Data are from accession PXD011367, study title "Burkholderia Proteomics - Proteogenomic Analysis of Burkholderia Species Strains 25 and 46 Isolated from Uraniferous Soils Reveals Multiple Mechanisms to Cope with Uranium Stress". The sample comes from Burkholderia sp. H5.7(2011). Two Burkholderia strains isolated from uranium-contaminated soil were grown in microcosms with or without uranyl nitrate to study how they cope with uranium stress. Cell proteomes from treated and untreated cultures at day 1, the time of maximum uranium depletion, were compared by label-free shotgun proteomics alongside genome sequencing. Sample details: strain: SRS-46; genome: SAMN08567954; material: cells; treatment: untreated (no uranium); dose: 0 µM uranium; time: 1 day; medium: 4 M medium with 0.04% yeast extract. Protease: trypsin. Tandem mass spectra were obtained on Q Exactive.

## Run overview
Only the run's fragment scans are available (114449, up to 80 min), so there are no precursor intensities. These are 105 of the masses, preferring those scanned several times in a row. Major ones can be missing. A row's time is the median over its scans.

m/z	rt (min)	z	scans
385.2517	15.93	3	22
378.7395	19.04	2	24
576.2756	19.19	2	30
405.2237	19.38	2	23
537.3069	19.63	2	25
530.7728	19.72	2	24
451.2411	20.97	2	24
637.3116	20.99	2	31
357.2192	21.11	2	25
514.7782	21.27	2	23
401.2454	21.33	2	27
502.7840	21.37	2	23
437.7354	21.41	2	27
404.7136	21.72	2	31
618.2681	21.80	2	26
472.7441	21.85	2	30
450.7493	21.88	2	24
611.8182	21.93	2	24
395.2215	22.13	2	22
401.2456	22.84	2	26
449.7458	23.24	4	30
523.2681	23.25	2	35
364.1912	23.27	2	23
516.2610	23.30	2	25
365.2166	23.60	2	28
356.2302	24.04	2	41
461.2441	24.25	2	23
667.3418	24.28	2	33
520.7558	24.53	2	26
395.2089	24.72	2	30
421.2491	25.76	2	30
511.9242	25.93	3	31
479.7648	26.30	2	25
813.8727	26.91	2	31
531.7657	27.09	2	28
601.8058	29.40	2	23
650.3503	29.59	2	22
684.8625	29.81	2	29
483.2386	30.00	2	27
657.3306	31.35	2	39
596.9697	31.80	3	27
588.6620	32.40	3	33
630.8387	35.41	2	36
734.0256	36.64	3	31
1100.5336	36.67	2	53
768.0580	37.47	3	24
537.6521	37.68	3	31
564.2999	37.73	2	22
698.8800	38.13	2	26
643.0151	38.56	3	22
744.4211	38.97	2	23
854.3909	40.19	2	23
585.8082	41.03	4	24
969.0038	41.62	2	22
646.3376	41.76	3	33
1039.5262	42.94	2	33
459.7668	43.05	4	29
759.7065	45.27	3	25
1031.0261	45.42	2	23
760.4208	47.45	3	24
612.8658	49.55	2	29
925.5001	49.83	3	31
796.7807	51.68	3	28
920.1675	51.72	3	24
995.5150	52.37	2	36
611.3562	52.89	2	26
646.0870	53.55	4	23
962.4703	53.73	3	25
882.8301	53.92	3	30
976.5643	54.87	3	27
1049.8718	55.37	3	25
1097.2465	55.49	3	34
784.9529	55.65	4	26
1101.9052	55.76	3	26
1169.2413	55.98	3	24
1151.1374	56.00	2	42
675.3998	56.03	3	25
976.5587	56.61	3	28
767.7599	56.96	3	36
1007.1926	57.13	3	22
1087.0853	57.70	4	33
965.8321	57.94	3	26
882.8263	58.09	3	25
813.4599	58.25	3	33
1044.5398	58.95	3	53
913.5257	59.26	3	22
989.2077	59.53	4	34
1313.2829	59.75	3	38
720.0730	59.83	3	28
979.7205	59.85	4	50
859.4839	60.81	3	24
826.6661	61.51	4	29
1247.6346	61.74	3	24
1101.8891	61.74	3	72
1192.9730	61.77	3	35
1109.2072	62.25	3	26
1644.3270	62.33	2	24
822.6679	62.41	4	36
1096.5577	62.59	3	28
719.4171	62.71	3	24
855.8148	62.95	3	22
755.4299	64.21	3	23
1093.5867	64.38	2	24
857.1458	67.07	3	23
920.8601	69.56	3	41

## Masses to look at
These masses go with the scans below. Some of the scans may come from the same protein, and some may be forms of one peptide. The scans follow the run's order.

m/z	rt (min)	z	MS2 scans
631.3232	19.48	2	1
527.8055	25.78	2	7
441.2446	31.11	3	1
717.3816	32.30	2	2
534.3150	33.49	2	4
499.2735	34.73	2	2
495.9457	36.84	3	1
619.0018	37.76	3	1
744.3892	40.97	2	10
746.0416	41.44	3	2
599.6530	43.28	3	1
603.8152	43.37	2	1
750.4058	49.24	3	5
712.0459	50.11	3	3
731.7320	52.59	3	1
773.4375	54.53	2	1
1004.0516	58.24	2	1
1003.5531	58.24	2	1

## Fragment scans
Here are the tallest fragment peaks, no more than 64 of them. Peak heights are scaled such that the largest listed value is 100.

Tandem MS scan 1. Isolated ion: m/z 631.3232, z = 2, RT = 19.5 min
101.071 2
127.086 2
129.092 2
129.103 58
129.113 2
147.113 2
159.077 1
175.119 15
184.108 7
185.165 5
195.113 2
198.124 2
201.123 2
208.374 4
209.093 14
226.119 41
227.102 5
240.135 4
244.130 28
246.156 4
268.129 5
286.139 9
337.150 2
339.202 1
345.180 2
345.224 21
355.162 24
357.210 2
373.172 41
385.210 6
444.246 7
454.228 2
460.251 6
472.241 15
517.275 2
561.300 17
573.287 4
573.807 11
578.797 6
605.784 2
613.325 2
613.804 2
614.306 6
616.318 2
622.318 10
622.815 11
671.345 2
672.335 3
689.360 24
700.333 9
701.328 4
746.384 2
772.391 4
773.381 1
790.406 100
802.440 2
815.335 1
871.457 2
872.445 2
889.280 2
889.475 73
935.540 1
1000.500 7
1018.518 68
Interpretation: DKEVTQTDVAR (secure)
From: Cell division protein FtsA (ftsA, A0A118CSR4, Burkholderia ubonensis)
Explained peaks: 101.071 = imm Q; 129.113 = imm R; 175.119 = y1; 201.123 = int VT; 226.119 = b2-H2O; 227.102 = b2-NH3; 244.130 = b2; 246.156 = y2; 286.139 = int DVA; 339.202 = int KEV-H2O; 345.180 = y6 2+; 345.224 = y3; 355.162 = b3-H2O; 357.210 = int KEV; 373.172 = b3; 444.246 = a4; 454.228 = b4-H2O; 460.251 = y4; 472.241 = b4; 561.300 = y5; 573.287 = b5; 573.807 = y10 2+; 622.318 = precursor-H2O 2+; 622.815 = precursor-NH3 2+; 671.345 = y6-H2O; 672.335 = y6-NH3; 689.360 = y6; 772.391 = y7-H2O; 773.381 = y7-NH3; 790.406 = y7; 871.457 = y8-H2O; 872.445 = y8-NH3; 889.475 = y8; 1000.500 = y9-H2O; 1018.518 = y9

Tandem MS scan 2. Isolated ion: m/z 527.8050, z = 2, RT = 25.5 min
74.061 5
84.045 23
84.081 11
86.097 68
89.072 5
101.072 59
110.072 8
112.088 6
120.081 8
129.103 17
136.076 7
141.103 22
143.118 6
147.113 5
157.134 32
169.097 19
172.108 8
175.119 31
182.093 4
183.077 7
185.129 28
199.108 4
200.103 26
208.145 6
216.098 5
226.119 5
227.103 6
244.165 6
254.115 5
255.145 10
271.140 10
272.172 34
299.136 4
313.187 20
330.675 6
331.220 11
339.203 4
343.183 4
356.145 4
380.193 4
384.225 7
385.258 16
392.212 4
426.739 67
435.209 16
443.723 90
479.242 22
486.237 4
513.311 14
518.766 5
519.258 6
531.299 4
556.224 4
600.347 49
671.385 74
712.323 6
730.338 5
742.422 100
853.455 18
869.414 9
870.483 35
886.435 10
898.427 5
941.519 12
Interpretation: LAQAASQLPR (secure)
From: 2-dehydro-3-deoxy-phosphogluconate aldolase (C5615_03735, A0A2S8J358, Burkholderia cepacia)
Explained peaks: 84.045 = imm Q-NH3; 86.097 = imm L/I; 101.072 = imm Q; 112.088 = imm R-NH3; 157.134 = a2; 172.108 = int AQ-CO; 175.119 = y1; 185.129 = b2; 200.103 = int AQ; 216.098 = int SQ; 255.145 = y2-NH3; 271.140 = int AQA; 272.172 = y2; 313.187 = b3; 339.203 = int QLP; 384.225 = b4; 385.258 = y3; 426.739 = y8-H2O 2+; 513.311 = y4; 600.347 = y5; 671.385 = y6; 742.422 = y7; 853.455 = y8-NH3; 870.483 = y8; 941.519 = y9

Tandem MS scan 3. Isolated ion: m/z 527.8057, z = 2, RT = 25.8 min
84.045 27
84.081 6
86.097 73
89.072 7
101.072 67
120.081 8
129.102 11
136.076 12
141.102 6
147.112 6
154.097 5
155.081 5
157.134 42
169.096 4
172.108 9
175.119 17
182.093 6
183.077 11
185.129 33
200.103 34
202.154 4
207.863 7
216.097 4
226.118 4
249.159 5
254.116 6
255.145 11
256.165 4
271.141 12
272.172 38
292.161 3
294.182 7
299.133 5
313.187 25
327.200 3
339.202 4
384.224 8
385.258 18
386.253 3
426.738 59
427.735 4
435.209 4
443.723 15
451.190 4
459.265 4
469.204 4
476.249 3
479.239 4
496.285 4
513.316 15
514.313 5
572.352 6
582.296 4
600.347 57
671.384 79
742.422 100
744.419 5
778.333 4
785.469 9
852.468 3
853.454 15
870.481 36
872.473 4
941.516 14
Same precursor as scan 2 and at about the same time. The peaks in common include scan 2's y2, y3, y4, y5, y6, y7, y8 and y9.
Interpretation: LAQAASQLPR (secure)
From: 2-dehydro-3-deoxy-phosphogluconate aldolase (C5615_03735, A0A2S8J358, Burkholderia cepacia)
Explained peaks: 84.045 = imm Q-NH3; 86.097 = imm L/I; 101.072 = imm Q; 157.134 = a2; 172.108 = int AQ-CO; 175.119 = y1; 185.129 = b2; 200.103 = int AQ; 216.097 = int SQ; 255.145 = y2-NH3; 271.141 = int AQA; 272.172 = y2; 292.161 = y5-NH3 2+; 313.187 = b3; 339.202 = int QLP; 384.224 = b4; 385.258 = y3; 426.738 = y8-H2O 2+; 496.285 = y4-NH3; 513.316 = y4; 600.347 = y5; 671.384 = y6; 742.422 = y7; 852.468 = y8-H2O; 853.454 = y8-NH3; 870.481 = y8; 941.516 = y9

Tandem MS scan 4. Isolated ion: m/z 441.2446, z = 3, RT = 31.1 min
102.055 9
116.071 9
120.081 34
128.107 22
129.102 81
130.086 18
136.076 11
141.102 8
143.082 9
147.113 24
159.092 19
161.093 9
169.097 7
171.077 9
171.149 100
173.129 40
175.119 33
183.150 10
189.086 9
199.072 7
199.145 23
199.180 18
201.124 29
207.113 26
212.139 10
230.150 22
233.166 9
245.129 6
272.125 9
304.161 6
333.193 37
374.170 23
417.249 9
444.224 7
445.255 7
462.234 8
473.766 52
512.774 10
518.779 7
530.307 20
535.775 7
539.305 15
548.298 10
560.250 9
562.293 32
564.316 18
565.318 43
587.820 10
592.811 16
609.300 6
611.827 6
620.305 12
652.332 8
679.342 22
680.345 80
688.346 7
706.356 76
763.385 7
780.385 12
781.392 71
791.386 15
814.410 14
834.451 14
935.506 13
Interpretation: VVSTTKPFEWK (secure)
From: Carbamoyl phosphate synthase small chain (carA, A0A2S8ICQ4, Burkholderia cepacia)
Explained peaks: 102.055 = imm E; 120.081 = imm F; 129.102 = y1-H2O; 130.086 = y1-NH3; 147.113 = y1; 159.092 = imm W; 171.149 = a2; 199.145 = b2; 333.193 = y2; 374.170 = int PFE; 444.224 = y3-H2O; 462.234 = y3; 518.779 = y8 2+; 560.250 = int PFEW; 562.293 = y9 2+; 609.300 = y4; 611.827 = y10 2+; 688.346 = y5-H2O; 706.356 = y5; 834.451 = y6; 935.506 = y7

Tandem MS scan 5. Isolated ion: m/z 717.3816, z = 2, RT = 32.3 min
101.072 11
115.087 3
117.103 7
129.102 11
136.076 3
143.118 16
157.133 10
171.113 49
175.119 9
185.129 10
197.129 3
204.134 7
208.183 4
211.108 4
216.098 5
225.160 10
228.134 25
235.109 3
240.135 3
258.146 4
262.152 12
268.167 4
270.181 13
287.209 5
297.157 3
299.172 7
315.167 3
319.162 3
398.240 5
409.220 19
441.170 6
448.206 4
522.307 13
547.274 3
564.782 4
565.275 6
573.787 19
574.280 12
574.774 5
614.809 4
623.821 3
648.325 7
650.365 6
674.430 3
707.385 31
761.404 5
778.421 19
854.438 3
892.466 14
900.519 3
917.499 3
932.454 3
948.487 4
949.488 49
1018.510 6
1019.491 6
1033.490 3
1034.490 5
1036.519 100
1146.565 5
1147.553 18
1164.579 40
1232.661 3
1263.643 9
Interpretation: VAVQSGNAGQIFSR (secure)
From: Cell division protein FtsA (ftsA, A0A118CSR4, Burkholderia ubonensis)
Explained peaks: 101.072 = imm Q; 143.118 = a2; 171.113 = b2; 175.119 = y1; 216.098 = int QS; 228.134 = int VQ; 235.109 = int FS; 262.152 = y2; 270.181 = b3; 297.157 = int VQS-H2O; 299.172 = int AVQ; 315.167 = int VQS; 398.240 = b4; 409.220 = y3; 522.307 = y4; 573.787 = y11-H2O 2+; 574.280 = y11-NH3 2+; 623.821 = y12-NH3 2+; 650.365 = y5; 707.385 = y6; 778.421 = y7; 892.466 = y8; 932.454 = y9-NH3; 949.488 = y9; 1018.510 = y10-H2O; 1019.491 = y10-NH3; 1036.519 = y10; 1146.565 = y11-H2O; 1147.553 = y11-NH3; 1164.579 = y11; 1263.643 = y12

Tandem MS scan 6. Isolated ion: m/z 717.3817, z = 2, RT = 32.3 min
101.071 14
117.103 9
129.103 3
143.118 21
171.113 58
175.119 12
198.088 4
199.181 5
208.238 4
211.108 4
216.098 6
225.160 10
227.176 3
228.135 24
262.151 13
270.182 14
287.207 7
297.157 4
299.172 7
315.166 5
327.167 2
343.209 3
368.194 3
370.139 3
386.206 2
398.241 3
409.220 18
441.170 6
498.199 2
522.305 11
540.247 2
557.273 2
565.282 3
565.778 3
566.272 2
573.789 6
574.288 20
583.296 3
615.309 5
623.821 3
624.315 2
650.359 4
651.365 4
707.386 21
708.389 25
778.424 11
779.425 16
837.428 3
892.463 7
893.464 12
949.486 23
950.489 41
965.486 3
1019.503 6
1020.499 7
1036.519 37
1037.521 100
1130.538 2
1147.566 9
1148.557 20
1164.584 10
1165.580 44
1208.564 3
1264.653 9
Same precursor as scan 5 and at about the same time. Recurring here: scan 5's y4, y5, y6, y7, y8, y9, y10 and y11.
Interpretation: VAVQSGNAGQIFSR (secure)
From: Cell division protein FtsA (ftsA, A0A118CSR4, Burkholderia ubonensis)
Explained peaks: 101.071 = imm Q; 143.118 = a2; 171.113 = b2; 175.119 = y1; 198.088 = int QS-H2O; 216.098 = int QS; 228.135 = int VQ; 262.151 = y2; 270.182 = b3; 297.157 = int VQS-H2O; 299.172 = int AVQ; 315.166 = int VQS; 386.206 = int AVQS; 398.241 = b4; 409.220 = y3; 522.305 = y4; 573.789 = y11-H2O 2+; 650.359 = y5; 707.386 = y6; 778.424 = y7; 892.463 = y8; 949.486 = y9; 1019.503 = y10-NH3; 1020.499 = y10-NH3 13C; 1036.519 = y10; 1164.584 = y11

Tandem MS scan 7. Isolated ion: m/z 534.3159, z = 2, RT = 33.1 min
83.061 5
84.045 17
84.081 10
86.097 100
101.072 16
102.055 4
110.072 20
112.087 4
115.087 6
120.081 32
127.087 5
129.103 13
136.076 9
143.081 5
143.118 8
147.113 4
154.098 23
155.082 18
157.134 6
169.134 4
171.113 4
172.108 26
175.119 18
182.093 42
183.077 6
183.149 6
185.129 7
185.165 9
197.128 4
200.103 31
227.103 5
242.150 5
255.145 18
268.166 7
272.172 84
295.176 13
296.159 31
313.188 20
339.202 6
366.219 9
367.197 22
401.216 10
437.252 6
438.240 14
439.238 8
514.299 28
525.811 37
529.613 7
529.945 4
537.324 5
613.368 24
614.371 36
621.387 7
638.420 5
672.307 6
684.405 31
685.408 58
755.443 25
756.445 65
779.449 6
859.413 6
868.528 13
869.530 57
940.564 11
Interpretation: QALAAVIEPR (secure)
From: Cell division protein FtsA (ftsA, A0A118CSR4, Burkholderia ubonensis)
Explained peaks: 84.045 = imm E-H2O; 86.097 = imm L/I; 101.072 = a1; 102.055 = imm E; 112.087 = imm R-NH3; 115.087 = int AA-CO; 143.081 = int AA; 143.118 = int AV-CO; 157.134 = int AL-CO; 171.113 = int AV; 172.108 = a2; 175.119 = y1; 182.093 = b2-H2O; 183.077 = b2-NH3; 185.129 = int AL; 200.103 = b2; 227.103 = int EP; 242.150 = int AAV; 255.145 = y2-NH3; 272.172 = y2; 295.176 = b3-H2O; 296.159 = b3-NH3; 313.188 = b3; 367.197 = b4-NH3; 401.216 = y3; 437.252 = b5-H2O; 438.240 = b5-NH3; 514.299 = y4; 613.368 = y5; 684.405 = y6; 755.443 = y7; 868.528 = y8

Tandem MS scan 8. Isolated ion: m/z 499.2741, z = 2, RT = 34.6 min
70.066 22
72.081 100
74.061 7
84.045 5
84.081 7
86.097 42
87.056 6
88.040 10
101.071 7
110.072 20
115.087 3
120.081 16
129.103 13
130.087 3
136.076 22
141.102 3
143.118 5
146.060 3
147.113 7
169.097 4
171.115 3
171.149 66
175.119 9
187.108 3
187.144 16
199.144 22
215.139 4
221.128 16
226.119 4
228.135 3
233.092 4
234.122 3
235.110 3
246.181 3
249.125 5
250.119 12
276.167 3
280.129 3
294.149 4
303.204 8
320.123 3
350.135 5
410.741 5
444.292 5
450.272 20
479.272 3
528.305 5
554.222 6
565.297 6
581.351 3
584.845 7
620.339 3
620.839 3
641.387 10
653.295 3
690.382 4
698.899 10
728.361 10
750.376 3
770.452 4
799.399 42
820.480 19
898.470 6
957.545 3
Interpretation: VVAYDFGVK (secure)
From: Carbamoyl phosphate synthase small chain (carA, A0A2S8ICQ4, Burkholderia cepacia)
Explained peaks: 72.081 = imm V; 84.081 = imm K-NH3; 88.040 = imm D; 120.081 = imm F; 129.103 = y1-H2O; 130.087 = y1-NH3; 136.076 = imm Y; 147.113 = y1; 171.149 = a2; 199.144 = b2; 246.181 = y2; 303.204 = y3; 320.123 = int DFG; 350.135 = int AYD; 450.272 = y4; 565.297 = y5; 728.361 = y6; 799.399 = y7; 898.470 = y8

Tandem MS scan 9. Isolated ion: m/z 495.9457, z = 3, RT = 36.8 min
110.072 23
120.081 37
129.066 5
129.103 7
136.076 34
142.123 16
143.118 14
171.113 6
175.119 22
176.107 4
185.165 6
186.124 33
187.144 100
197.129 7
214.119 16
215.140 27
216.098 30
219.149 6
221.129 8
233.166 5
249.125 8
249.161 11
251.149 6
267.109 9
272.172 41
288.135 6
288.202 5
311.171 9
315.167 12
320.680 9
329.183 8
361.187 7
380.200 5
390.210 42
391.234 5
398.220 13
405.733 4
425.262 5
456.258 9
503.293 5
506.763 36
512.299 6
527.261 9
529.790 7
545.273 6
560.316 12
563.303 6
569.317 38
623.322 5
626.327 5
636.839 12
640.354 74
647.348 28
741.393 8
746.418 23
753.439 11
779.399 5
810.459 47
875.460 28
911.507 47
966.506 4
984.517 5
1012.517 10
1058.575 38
Interpretation: ITNVFTGIAGSHIR (secure)
From: Cell division protein FtsA (ftsA, A0A118CSR4, Burkholderia ubonensis)
Explained peaks: 110.072 = imm H; 120.081 = imm F; 129.066 = int AG; 143.118 = int GI-CO; 171.113 = int GI; 175.119 = y1; 186.124 = int NV-CO; 187.144 = a2; 197.129 = b2-H2O; 214.119 = int NV; 215.140 = b2; 216.098 = int TN; 221.129 = int FT-CO; 249.125 = int FT; 251.149 = int HI; 288.202 = y2; 311.171 = b3-H2O; 315.167 = int TNV; 320.680 = y6 2+; 329.183 = b3; 361.187 = int NVF; 405.733 = y8 2+; 425.262 = y3; 456.258 = y9 2+; 512.299 = y4; 529.790 = y10 2+; 569.317 = y5; 623.322 = y6-NH3; 640.354 = y6; 647.348 = b13-H2O 2+; 753.439 = y7; 810.459 = y8; 911.507 = y9; 1058.575 = y10
Probably mixed in: TLFLHEVSGIGASR (3+), giving 390.210 = y4; 503.293 = y5; 560.316 = y6; 741.393 = b6; 746.418 = y8; 875.460 = y9; 984.517 = b9; 1012.517 = y10

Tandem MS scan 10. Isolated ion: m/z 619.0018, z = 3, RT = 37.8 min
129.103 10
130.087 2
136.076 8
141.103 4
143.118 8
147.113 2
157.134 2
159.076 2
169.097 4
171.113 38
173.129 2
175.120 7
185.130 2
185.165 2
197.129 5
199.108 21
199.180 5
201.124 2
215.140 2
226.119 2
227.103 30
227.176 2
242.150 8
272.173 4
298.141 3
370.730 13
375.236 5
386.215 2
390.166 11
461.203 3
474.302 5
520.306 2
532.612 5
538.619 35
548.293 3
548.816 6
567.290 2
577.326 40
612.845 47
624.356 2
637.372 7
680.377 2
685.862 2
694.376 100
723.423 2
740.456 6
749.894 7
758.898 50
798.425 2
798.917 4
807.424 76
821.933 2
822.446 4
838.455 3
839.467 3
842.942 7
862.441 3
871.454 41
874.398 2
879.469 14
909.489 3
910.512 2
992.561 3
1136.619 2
Interpretation: IGAPEYAGGLADVVRNPR (secure)
From: Cell division protein FtsA (ftsA, A0A118CSR4, Burkholderia ubonensis)
Explained peaks: 136.076 = imm Y; 141.103 = int AP-CO; 143.118 = a2; 157.134 = int LA-CO; 169.097 = int AP; 171.113 = b2; 175.120 = y1; 185.130 = int LA; 199.108 = int PE-CO; 226.119 = int GAP; 227.103 = int PE; 242.150 = b3; 272.173 = y2; 298.141 = int APE; 370.730 = y6 2+; 386.215 = y3; 390.166 = int PEY; 461.203 = int APEY; 520.306 = y9 2+; 538.619 = y15 3+; 548.816 = y10 2+; 577.326 = y11 2+; 612.845 = y12 2+; 624.356 = y5-NH3; 685.862 = y13-NH3 2+; 694.376 = y13 2+; 723.423 = y6-NH3; 740.456 = y6; 749.894 = y14-H2O 2+; 758.898 = y14 2+; 798.425 = y15-H2O 2+; 798.917 = y15-NH3 2+; 807.424 = y15 2+; 838.455 = y7-NH3; 842.942 = y16 2+; 862.441 = y17-H2O 2+; 871.454 = y17 2+; 909.489 = y8-NH3; 1136.619 = y11-NH3

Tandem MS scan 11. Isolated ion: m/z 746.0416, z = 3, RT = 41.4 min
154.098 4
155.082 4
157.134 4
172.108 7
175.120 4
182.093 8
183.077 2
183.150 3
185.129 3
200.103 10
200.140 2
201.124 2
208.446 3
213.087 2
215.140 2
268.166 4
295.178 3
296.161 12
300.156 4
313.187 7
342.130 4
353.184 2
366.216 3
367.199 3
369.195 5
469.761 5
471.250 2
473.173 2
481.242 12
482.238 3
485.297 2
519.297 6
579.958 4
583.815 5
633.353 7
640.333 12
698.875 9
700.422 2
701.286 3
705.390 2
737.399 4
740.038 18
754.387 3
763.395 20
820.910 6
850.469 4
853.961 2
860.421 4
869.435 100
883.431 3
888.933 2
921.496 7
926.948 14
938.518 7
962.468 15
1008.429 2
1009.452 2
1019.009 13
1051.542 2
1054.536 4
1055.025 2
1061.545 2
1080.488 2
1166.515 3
Interpretation: QALADPDEMVEVPGLGERGPR (secure)
From: Cell division protein FtsA (ftsA, A0A118CSR4, Burkholderia ubonensis)
Explained peaks: 155.082 = int PG; 157.134 = int AL-CO; 172.108 = a2; 175.120 = y1; 182.093 = b2-H2O; 183.077 = b2-NH3; 185.129 = int AL; 200.103 = b2; 213.087 = int DP; 268.166 = int PGL; 295.178 = b3-H2O; 296.161 = b3-NH3; 300.156 = int LAD; 313.187 = b3; 342.130 = int PDE; 366.216 = b4-H2O; 367.199 = b4-NH3; 469.761 = y9 2+; 473.173 = int PDEM; 481.242 = b5-H2O; 485.297 = y4; 519.297 = y10 2+; 583.815 = y11 2+; 633.353 = y12 2+; 698.875 = y13 2+; 701.286 = int PDEMVE; 740.038 = precursor-H2O 3+; 754.387 = y14-H2O 2+; 763.395 = y14 2+; 820.910 = y15 2+; 860.421 = y16-H2O 2+; 869.435 = y16 2+; 921.496 = y9-NH3; 926.948 = y17 2+; 938.518 = y9; 962.468 = y18 2+; 1019.009 = y19 2+; 1054.536 = y20 2+

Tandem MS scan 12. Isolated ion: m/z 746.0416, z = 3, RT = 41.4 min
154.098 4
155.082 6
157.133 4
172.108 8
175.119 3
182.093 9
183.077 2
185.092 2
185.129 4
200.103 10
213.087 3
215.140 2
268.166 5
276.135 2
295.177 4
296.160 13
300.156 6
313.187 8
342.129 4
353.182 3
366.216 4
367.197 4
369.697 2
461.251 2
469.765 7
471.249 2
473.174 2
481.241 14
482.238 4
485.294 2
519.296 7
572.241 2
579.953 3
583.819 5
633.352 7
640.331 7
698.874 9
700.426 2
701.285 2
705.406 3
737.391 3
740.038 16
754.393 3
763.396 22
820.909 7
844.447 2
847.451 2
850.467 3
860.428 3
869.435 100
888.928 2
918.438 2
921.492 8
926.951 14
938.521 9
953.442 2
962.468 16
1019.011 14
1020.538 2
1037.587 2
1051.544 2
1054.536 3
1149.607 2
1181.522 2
The same precursor as scan 11 and at about the same time. Recurring here: that scan's y13 2+, y14 2+, y15 2+, y16 2+, y17 2+, y18 2+, y19 2+ and y20 2+.
Interpretation: QALADPDEMVEVPGLGERGPR (secure)
From: Cell division protein FtsA (ftsA, A0A118CSR4, Burkholderia ubonensis)
Explained peaks: 155.082 = int PG; 157.133 = int AL-CO; 172.108 = a2; 175.119 = y1; 182.093 = b2-H2O; 183.077 = b2-NH3; 185.092 = int DP-CO; 185.129 = int AL; 200.103 = b2; 213.087 = int DP; 268.166 = int PGL; 295.177 = b3-H2O; 296.160 = b3-NH3; 300.156 = int LAD; 313.187 = b3; 342.129 = int PDE; 366.216 = b4-H2O; 367.197 = b4-NH3; 461.251 = y9-NH3 2+; 469.765 = y9 2+; 473.174 = int PDEM; 481.241 = b5-H2O; 485.294 = y4; 519.296 = y10 2+; 572.241 = int PDEMV; 583.819 = y11 2+; 633.352 = y12 2+; 698.874 = y13 2+; 701.285 = int PDEMVE; 740.038 = precursor-H2O 3+; 754.393 = y14-H2O 2+; 763.396 = y14 2+; 820.909 = y15 2+; 860.428 = y16-H2O 2+; 869.435 = y16 2+; 918.438 = y17-NH3 2+; 921.492 = y9-NH3; 926.951 = y17 2+; 938.521 = y9; 962.468 = y18 2+; 1019.011 = y19 2+; 1037.587 = y10; 1054.536 = y20 2+; 1149.607 = y11-NH3; 1181.522 = b11-H2O

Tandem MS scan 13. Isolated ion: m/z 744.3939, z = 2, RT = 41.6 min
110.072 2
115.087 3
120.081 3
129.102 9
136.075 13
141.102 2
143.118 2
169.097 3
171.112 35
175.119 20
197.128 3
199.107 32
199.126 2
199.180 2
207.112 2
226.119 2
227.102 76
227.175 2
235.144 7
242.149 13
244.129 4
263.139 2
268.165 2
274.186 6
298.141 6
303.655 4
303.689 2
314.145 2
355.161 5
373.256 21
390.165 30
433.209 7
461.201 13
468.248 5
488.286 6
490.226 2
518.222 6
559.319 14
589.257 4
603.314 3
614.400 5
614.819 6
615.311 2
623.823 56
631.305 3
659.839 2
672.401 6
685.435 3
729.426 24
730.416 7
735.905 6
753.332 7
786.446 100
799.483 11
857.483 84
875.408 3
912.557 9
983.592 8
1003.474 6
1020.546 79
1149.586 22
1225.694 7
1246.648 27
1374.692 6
Compared with scan 10, the neutral mass is about 367.21 Da lighter. The peaks in common include scan 10's b2, b3 and y1. Shifted by that mass, divided by the ion's charge: that scan's y6 to 373.256 (y3 here), y15 2+ to 623.823 (y12 2+ here).
Interpretation: IGAPEYAGGLADVVR (secure)
From: Cell division protein FtsA (ftsA, A0A118CSR4, Burkholderia ubonensis)
Explained peaks: 136.075 = imm Y; 141.102 = int AP-CO; 143.118 = a2; 169.097 = int AP; 171.112 = b2; 175.119 = y1; 199.107 = int PE-CO; 226.119 = int GAP; 227.102 = int PE; 242.149 = b3; 274.186 = y2; 298.141 = int APE; 355.161 = int GAPE; 373.256 = y3; 390.165 = int PEY; 461.201 = int APEY; 468.248 = b5; 488.286 = y4; 518.222 = int PEYAG; 559.319 = y5; 603.314 = a6; 614.819 = y12-H2O 2+; 615.311 = y12-NH3 2+; 623.823 = y12 2+; 631.305 = b6; 672.401 = y6; 729.426 = y7; 786.446 = y8; 857.483 = y9; 1020.546 = y10; 1149.586 = y11; 1246.648 = y12; 1374.692 = y14

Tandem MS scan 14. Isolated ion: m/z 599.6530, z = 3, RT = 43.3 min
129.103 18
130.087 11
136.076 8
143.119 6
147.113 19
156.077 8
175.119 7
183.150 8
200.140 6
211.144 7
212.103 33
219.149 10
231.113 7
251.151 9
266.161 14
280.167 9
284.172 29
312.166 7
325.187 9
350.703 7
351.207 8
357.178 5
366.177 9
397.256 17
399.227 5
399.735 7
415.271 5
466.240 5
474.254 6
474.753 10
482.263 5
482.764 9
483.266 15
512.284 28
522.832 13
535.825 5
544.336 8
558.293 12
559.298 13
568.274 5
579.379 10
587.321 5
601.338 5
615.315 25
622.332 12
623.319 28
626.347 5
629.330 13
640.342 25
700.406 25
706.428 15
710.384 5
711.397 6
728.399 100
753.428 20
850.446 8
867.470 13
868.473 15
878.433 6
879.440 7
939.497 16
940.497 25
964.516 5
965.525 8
Interpretation: none found

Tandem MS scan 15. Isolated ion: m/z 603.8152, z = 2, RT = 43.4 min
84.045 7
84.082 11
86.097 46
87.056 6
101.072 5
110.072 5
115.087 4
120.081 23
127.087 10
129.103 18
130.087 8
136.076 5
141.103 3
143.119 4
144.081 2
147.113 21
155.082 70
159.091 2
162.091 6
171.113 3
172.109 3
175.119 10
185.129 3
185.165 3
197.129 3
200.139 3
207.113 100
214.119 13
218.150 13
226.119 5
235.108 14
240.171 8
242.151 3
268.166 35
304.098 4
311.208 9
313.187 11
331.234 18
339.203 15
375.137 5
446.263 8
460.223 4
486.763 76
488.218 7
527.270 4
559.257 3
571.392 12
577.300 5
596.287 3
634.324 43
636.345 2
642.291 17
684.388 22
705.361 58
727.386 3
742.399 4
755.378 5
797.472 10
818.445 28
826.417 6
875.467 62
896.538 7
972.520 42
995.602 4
Interpretation: SFPGLAGMDLAK (secure)
From: Carbamoyl phosphate synthase small chain (carA, A0A2S8ICQ4, Burkholderia cepacia)
Explained peaks: 84.082 = imm K-NH3; 86.097 = imm L/I; 120.081 = imm F; 127.087 = int PG-CO; 129.103 = y1-H2O; 130.087 = y1-NH3; 143.119 = int GL-CO; 147.113 = y1; 155.082 = int PG; 171.113 = int GL; 185.129 = int LA; 200.139 = y2-H2O; 207.113 = a2; 218.150 = y2; 235.108 = b2; 242.151 = int GLA; 268.166 = int PGL; 304.098 = int GMD; 331.234 = y3; 339.203 = int PGLA; 375.137 = int AGMD; 446.263 = y4; 486.763 = y10 2+; 577.300 = y5; 634.324 = y6; 705.361 = y7; 818.445 = y8; 875.467 = y9; 972.520 = y10

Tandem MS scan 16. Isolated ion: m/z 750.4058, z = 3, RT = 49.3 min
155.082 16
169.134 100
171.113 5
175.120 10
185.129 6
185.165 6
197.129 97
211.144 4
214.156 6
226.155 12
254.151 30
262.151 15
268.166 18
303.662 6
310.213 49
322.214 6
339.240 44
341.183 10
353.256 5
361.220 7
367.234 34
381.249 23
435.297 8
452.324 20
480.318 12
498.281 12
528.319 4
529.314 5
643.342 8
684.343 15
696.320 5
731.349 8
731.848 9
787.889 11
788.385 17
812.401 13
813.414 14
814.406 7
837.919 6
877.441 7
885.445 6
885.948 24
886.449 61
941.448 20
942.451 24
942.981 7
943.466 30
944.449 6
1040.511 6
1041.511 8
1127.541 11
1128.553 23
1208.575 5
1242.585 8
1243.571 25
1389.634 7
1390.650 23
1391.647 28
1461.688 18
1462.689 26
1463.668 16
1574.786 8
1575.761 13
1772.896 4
Interpretation: LGPVIPVLAFDSVEQGEHVSR (secure)
From: 2-dehydro-3-deoxy-phosphogluconate aldolase (C5615_03735, A0A2S8J358, Burkholderia cepacia)
Explained peaks: 171.113 = b2; 175.120 = y1; 262.151 = y2; 268.166 = b3; 339.240 = a4; 361.220 = y3; 367.234 = b4; 452.324 = a5; 480.318 = b5; 498.281 = y4; 684.343 = y6; 812.401 = y7; 885.445 = y16 2+; 941.448 = y8; 1040.511 = y9; 1127.541 = y10; 1242.585 = y11; 1389.634 = y12

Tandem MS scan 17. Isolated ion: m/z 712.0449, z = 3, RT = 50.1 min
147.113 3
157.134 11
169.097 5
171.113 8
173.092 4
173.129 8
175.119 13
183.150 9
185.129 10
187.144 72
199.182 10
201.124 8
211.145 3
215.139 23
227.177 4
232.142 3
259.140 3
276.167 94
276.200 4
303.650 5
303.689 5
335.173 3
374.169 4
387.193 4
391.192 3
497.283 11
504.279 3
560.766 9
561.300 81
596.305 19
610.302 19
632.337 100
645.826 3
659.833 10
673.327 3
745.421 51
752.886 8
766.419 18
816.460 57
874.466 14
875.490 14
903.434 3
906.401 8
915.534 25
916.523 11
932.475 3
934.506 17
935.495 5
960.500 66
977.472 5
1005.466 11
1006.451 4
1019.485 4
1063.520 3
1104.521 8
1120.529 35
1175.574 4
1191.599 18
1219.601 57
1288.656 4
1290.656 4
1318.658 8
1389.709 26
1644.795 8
Interpretation: TLGDYLRDEGVVAIAGIDTR (secure)
From: Carbamoyl phosphate synthase small chain (carA, A0A2S8ICQ4, Burkholderia cepacia)
Explained peaks: 157.134 = int AI-CO; 171.113 = int LG; 175.119 = y1; 185.129 = int AI; 187.144 = a2; 215.139 = b2; 259.140 = y2-NH3; 276.167 = y2; 374.169 = y3-NH3; 387.193 = b4; 391.192 = y3; 504.279 = y4; 560.766 = b10 2+; 561.300 = y5; 610.302 = b11 2+; 632.337 = y6; 659.833 = b12 2+; 745.421 = y7; 816.460 = y8; 874.466 = y16 2+; 915.534 = y9; 960.500 = y18 2+; 1063.520 = b9; 1120.529 = b10; 1191.599 = a11; 1219.601 = b11; 1318.658 = b12; 1389.709 = b13

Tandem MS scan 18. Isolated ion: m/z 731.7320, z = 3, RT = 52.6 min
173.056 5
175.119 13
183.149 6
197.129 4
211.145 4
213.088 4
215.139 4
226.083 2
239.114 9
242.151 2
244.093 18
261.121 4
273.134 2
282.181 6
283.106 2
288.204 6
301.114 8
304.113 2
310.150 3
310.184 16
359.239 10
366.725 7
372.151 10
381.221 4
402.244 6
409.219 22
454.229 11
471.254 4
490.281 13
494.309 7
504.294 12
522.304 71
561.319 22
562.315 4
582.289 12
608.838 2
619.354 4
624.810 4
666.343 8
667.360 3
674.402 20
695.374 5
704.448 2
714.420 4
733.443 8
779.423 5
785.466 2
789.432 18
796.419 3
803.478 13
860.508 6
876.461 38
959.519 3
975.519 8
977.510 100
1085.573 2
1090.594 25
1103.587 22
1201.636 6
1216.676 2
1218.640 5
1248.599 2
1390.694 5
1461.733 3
Interpretation: HTAVIPIAGDQITSDIAMALR (secure)
From: Cell division protein FtsA (ftsA, A0A118CSR4, Burkholderia ubonensis)
Explained peaks: 173.056 = int GD; 175.119 = y1; 183.149 = int IP-CO; 197.129 = int IT-H2O; 211.145 = int IP; 215.139 = int IT; 239.114 = b2; 242.151 = int QI; 244.093 = int DQ; 282.181 = int PIA; 288.204 = y2; 301.114 = int GDQ; 304.113 = int TSD; 310.150 = b3; 310.184 = b6 2+; 359.239 = y3; 366.725 = b7 2+; 372.151 = int AGDQ; 402.244 = b8 2+; 409.219 = b4; 454.229 = int PIAGD; 490.281 = y4; 494.309 = a5; 504.294 = b5-H2O; 522.304 = b5; 561.319 = y5; 582.289 = int PIAGDQ; 608.838 = b12 2+; 619.354 = b6; 674.402 = y6; 785.466 = b8-H2O; 789.432 = y7; 803.478 = b8; 860.508 = b9; 876.461 = y8; 975.519 = b10; 977.510 = y9; 1085.573 = b11-H2O; 1090.594 = y10; 1103.587 = b11; 1201.636 = y11-NH3; 1216.676 = b12; 1390.694 = y13; 1461.733 = y14

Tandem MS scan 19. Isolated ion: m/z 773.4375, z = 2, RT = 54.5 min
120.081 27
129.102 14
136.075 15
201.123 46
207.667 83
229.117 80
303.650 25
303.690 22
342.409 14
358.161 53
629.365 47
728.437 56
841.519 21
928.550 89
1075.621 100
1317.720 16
Interpretation: VEELFSLVQQVVR (secure)
From: Cell division protein FtsA (ftsA, A0A118CSR4, Burkholderia ubonensis)
Explained peaks: 120.081 = imm F; 201.123 = a2; 229.117 = b2; 358.161 = b3; 629.365 = y5; 728.437 = y6; 841.519 = y7; 928.550 = y8; 1075.621 = y9

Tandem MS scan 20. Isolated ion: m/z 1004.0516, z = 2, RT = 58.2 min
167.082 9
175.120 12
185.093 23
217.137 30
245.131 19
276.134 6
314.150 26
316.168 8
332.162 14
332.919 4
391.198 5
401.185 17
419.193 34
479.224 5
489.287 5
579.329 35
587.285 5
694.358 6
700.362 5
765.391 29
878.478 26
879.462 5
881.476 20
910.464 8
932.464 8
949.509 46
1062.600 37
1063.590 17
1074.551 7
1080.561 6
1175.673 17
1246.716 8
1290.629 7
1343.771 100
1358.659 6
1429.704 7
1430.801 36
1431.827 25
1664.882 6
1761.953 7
Interpretation: MLPSFSPALLALADGTVFR isolated at M+1 (secure)
From: Carbamoyl phosphate synthase small chain (carA, A0A2S8ICQ4, Burkholderia cepacia)
Explained peaks: 167.082 = int PS-H2O; 175.120 = y1; 185.093 = int PS; 217.137 = a2; 245.131 = b2; 314.150 = int PSF-H2O; 332.162 = int PSF; 419.193 = int PSFS; 579.329 = y5; 587.285 = int PSFSPA; 694.358 = y6; 765.391 = y7; 878.478 = y8; 881.476 = y17 2+; 949.509 = y9; 1062.600 = y10; 1175.673 = y11; 1246.716 = y12; 1343.771 = y13; 1430.801 = y14; 1664.882 = y16; 1761.953 = y17

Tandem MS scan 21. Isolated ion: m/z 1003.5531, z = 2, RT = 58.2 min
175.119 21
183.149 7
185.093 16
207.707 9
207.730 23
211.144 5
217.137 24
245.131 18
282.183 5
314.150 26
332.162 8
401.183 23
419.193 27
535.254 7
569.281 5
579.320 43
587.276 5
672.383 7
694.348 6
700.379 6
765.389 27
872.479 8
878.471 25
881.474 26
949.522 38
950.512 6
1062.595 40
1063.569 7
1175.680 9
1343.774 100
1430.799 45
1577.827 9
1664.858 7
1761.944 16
Interpretation: MLPSFSPALLALADGTVFR (secure)
From: Carbamoyl phosphate synthase small chain (carA, A0A2S8ICQ4, Burkholderia cepacia)
Explained peaks: 175.119 = y1; 183.149 = int LP-CO; 185.093 = int PS; 211.144 = int LP; 217.137 = a2; 245.131 = b2; 282.183 = int PAL; 314.150 = int PSF-H2O; 332.162 = int PSF; 419.193 = int PSFS; 579.320 = y5; 672.383 = y13 2+; 694.348 = y6; 765.389 = y7; 872.479 = y17-H2O 2+; 878.471 = y8; 881.474 = y17 2+; 949.522 = y9; 1062.595 = y10; 1175.680 = y11; 1343.774 = y13; 1430.799 = y14; 1761.944 = y17

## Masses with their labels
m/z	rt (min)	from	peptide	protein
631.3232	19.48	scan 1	DKEVTQTDVAR	ftsA
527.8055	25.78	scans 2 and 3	LAQAASQLPR	2-dehydro-3-deoxy-phosphogluconate aldolase (A0A2S8J358)
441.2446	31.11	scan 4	VVSTTKPFEWK	carA
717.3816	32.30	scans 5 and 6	VAVQSGNAGQIFSR	ftsA
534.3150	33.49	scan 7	QALAAVIEPR	ftsA
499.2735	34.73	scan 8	VVAYDFGVK	carA
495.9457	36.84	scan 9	ITNVFTGIAGSHIR	ftsA
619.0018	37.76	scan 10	IGAPEYAGGLADVVRNPR	ftsA
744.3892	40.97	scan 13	IGAPEYAGGLADVVR	ftsA
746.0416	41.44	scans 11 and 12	QALADPDEMVEVPGLGERGPR	ftsA
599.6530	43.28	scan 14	unknown	-
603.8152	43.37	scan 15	SFPGLAGMDLAK	carA
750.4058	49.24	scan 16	LGPVIPVLAFDSVEQGEHVSR	2-dehydro-3-deoxy-phosphogluconate aldolase (A0A2S8J358)
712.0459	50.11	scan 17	TLGDYLRDEGVVAIAGIDTR	carA
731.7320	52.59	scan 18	HTAVIPIAGDQITSDIAMALR	ftsA
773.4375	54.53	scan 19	VEELFSLVQQVVR	ftsA
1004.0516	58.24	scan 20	MLPSFSPALLALADGTVFR isolated at M+1	carA
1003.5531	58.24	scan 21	MLPSFSPALLALADGTVFR	carA

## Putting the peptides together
- Scans 1, 5, 6, 7, 9, 10, 11, 12, 13, 18 and 19: 9 peptides of Cell division protein FtsA (ftsA, A0A118CSR4, Burkholderia ubonensis). These scans cover residues 75-88, 100-110, 227-247, 265-285, 290-312, 350-367 and 388-401 of its 410 residues.
- Scans 2, 3 and 16: 2 peptides of 2-dehydro-3-deoxy-phosphogluconate aldolase (C5615_03735, A0A2S8J358, Burkholderia cepacia). These scans cover residues 10-30 and 199-208 of its 208 residues.
- Scans 4, 8, 15, 17, 20 and 21: 5 peptides of Carbamoyl phosphate synthase small chain (carA, A0A2S8ICQ4, Burkholderia cepacia). These scans cover residues 1-19, 100-119, 151-173 and 193-201 of its 381 residues.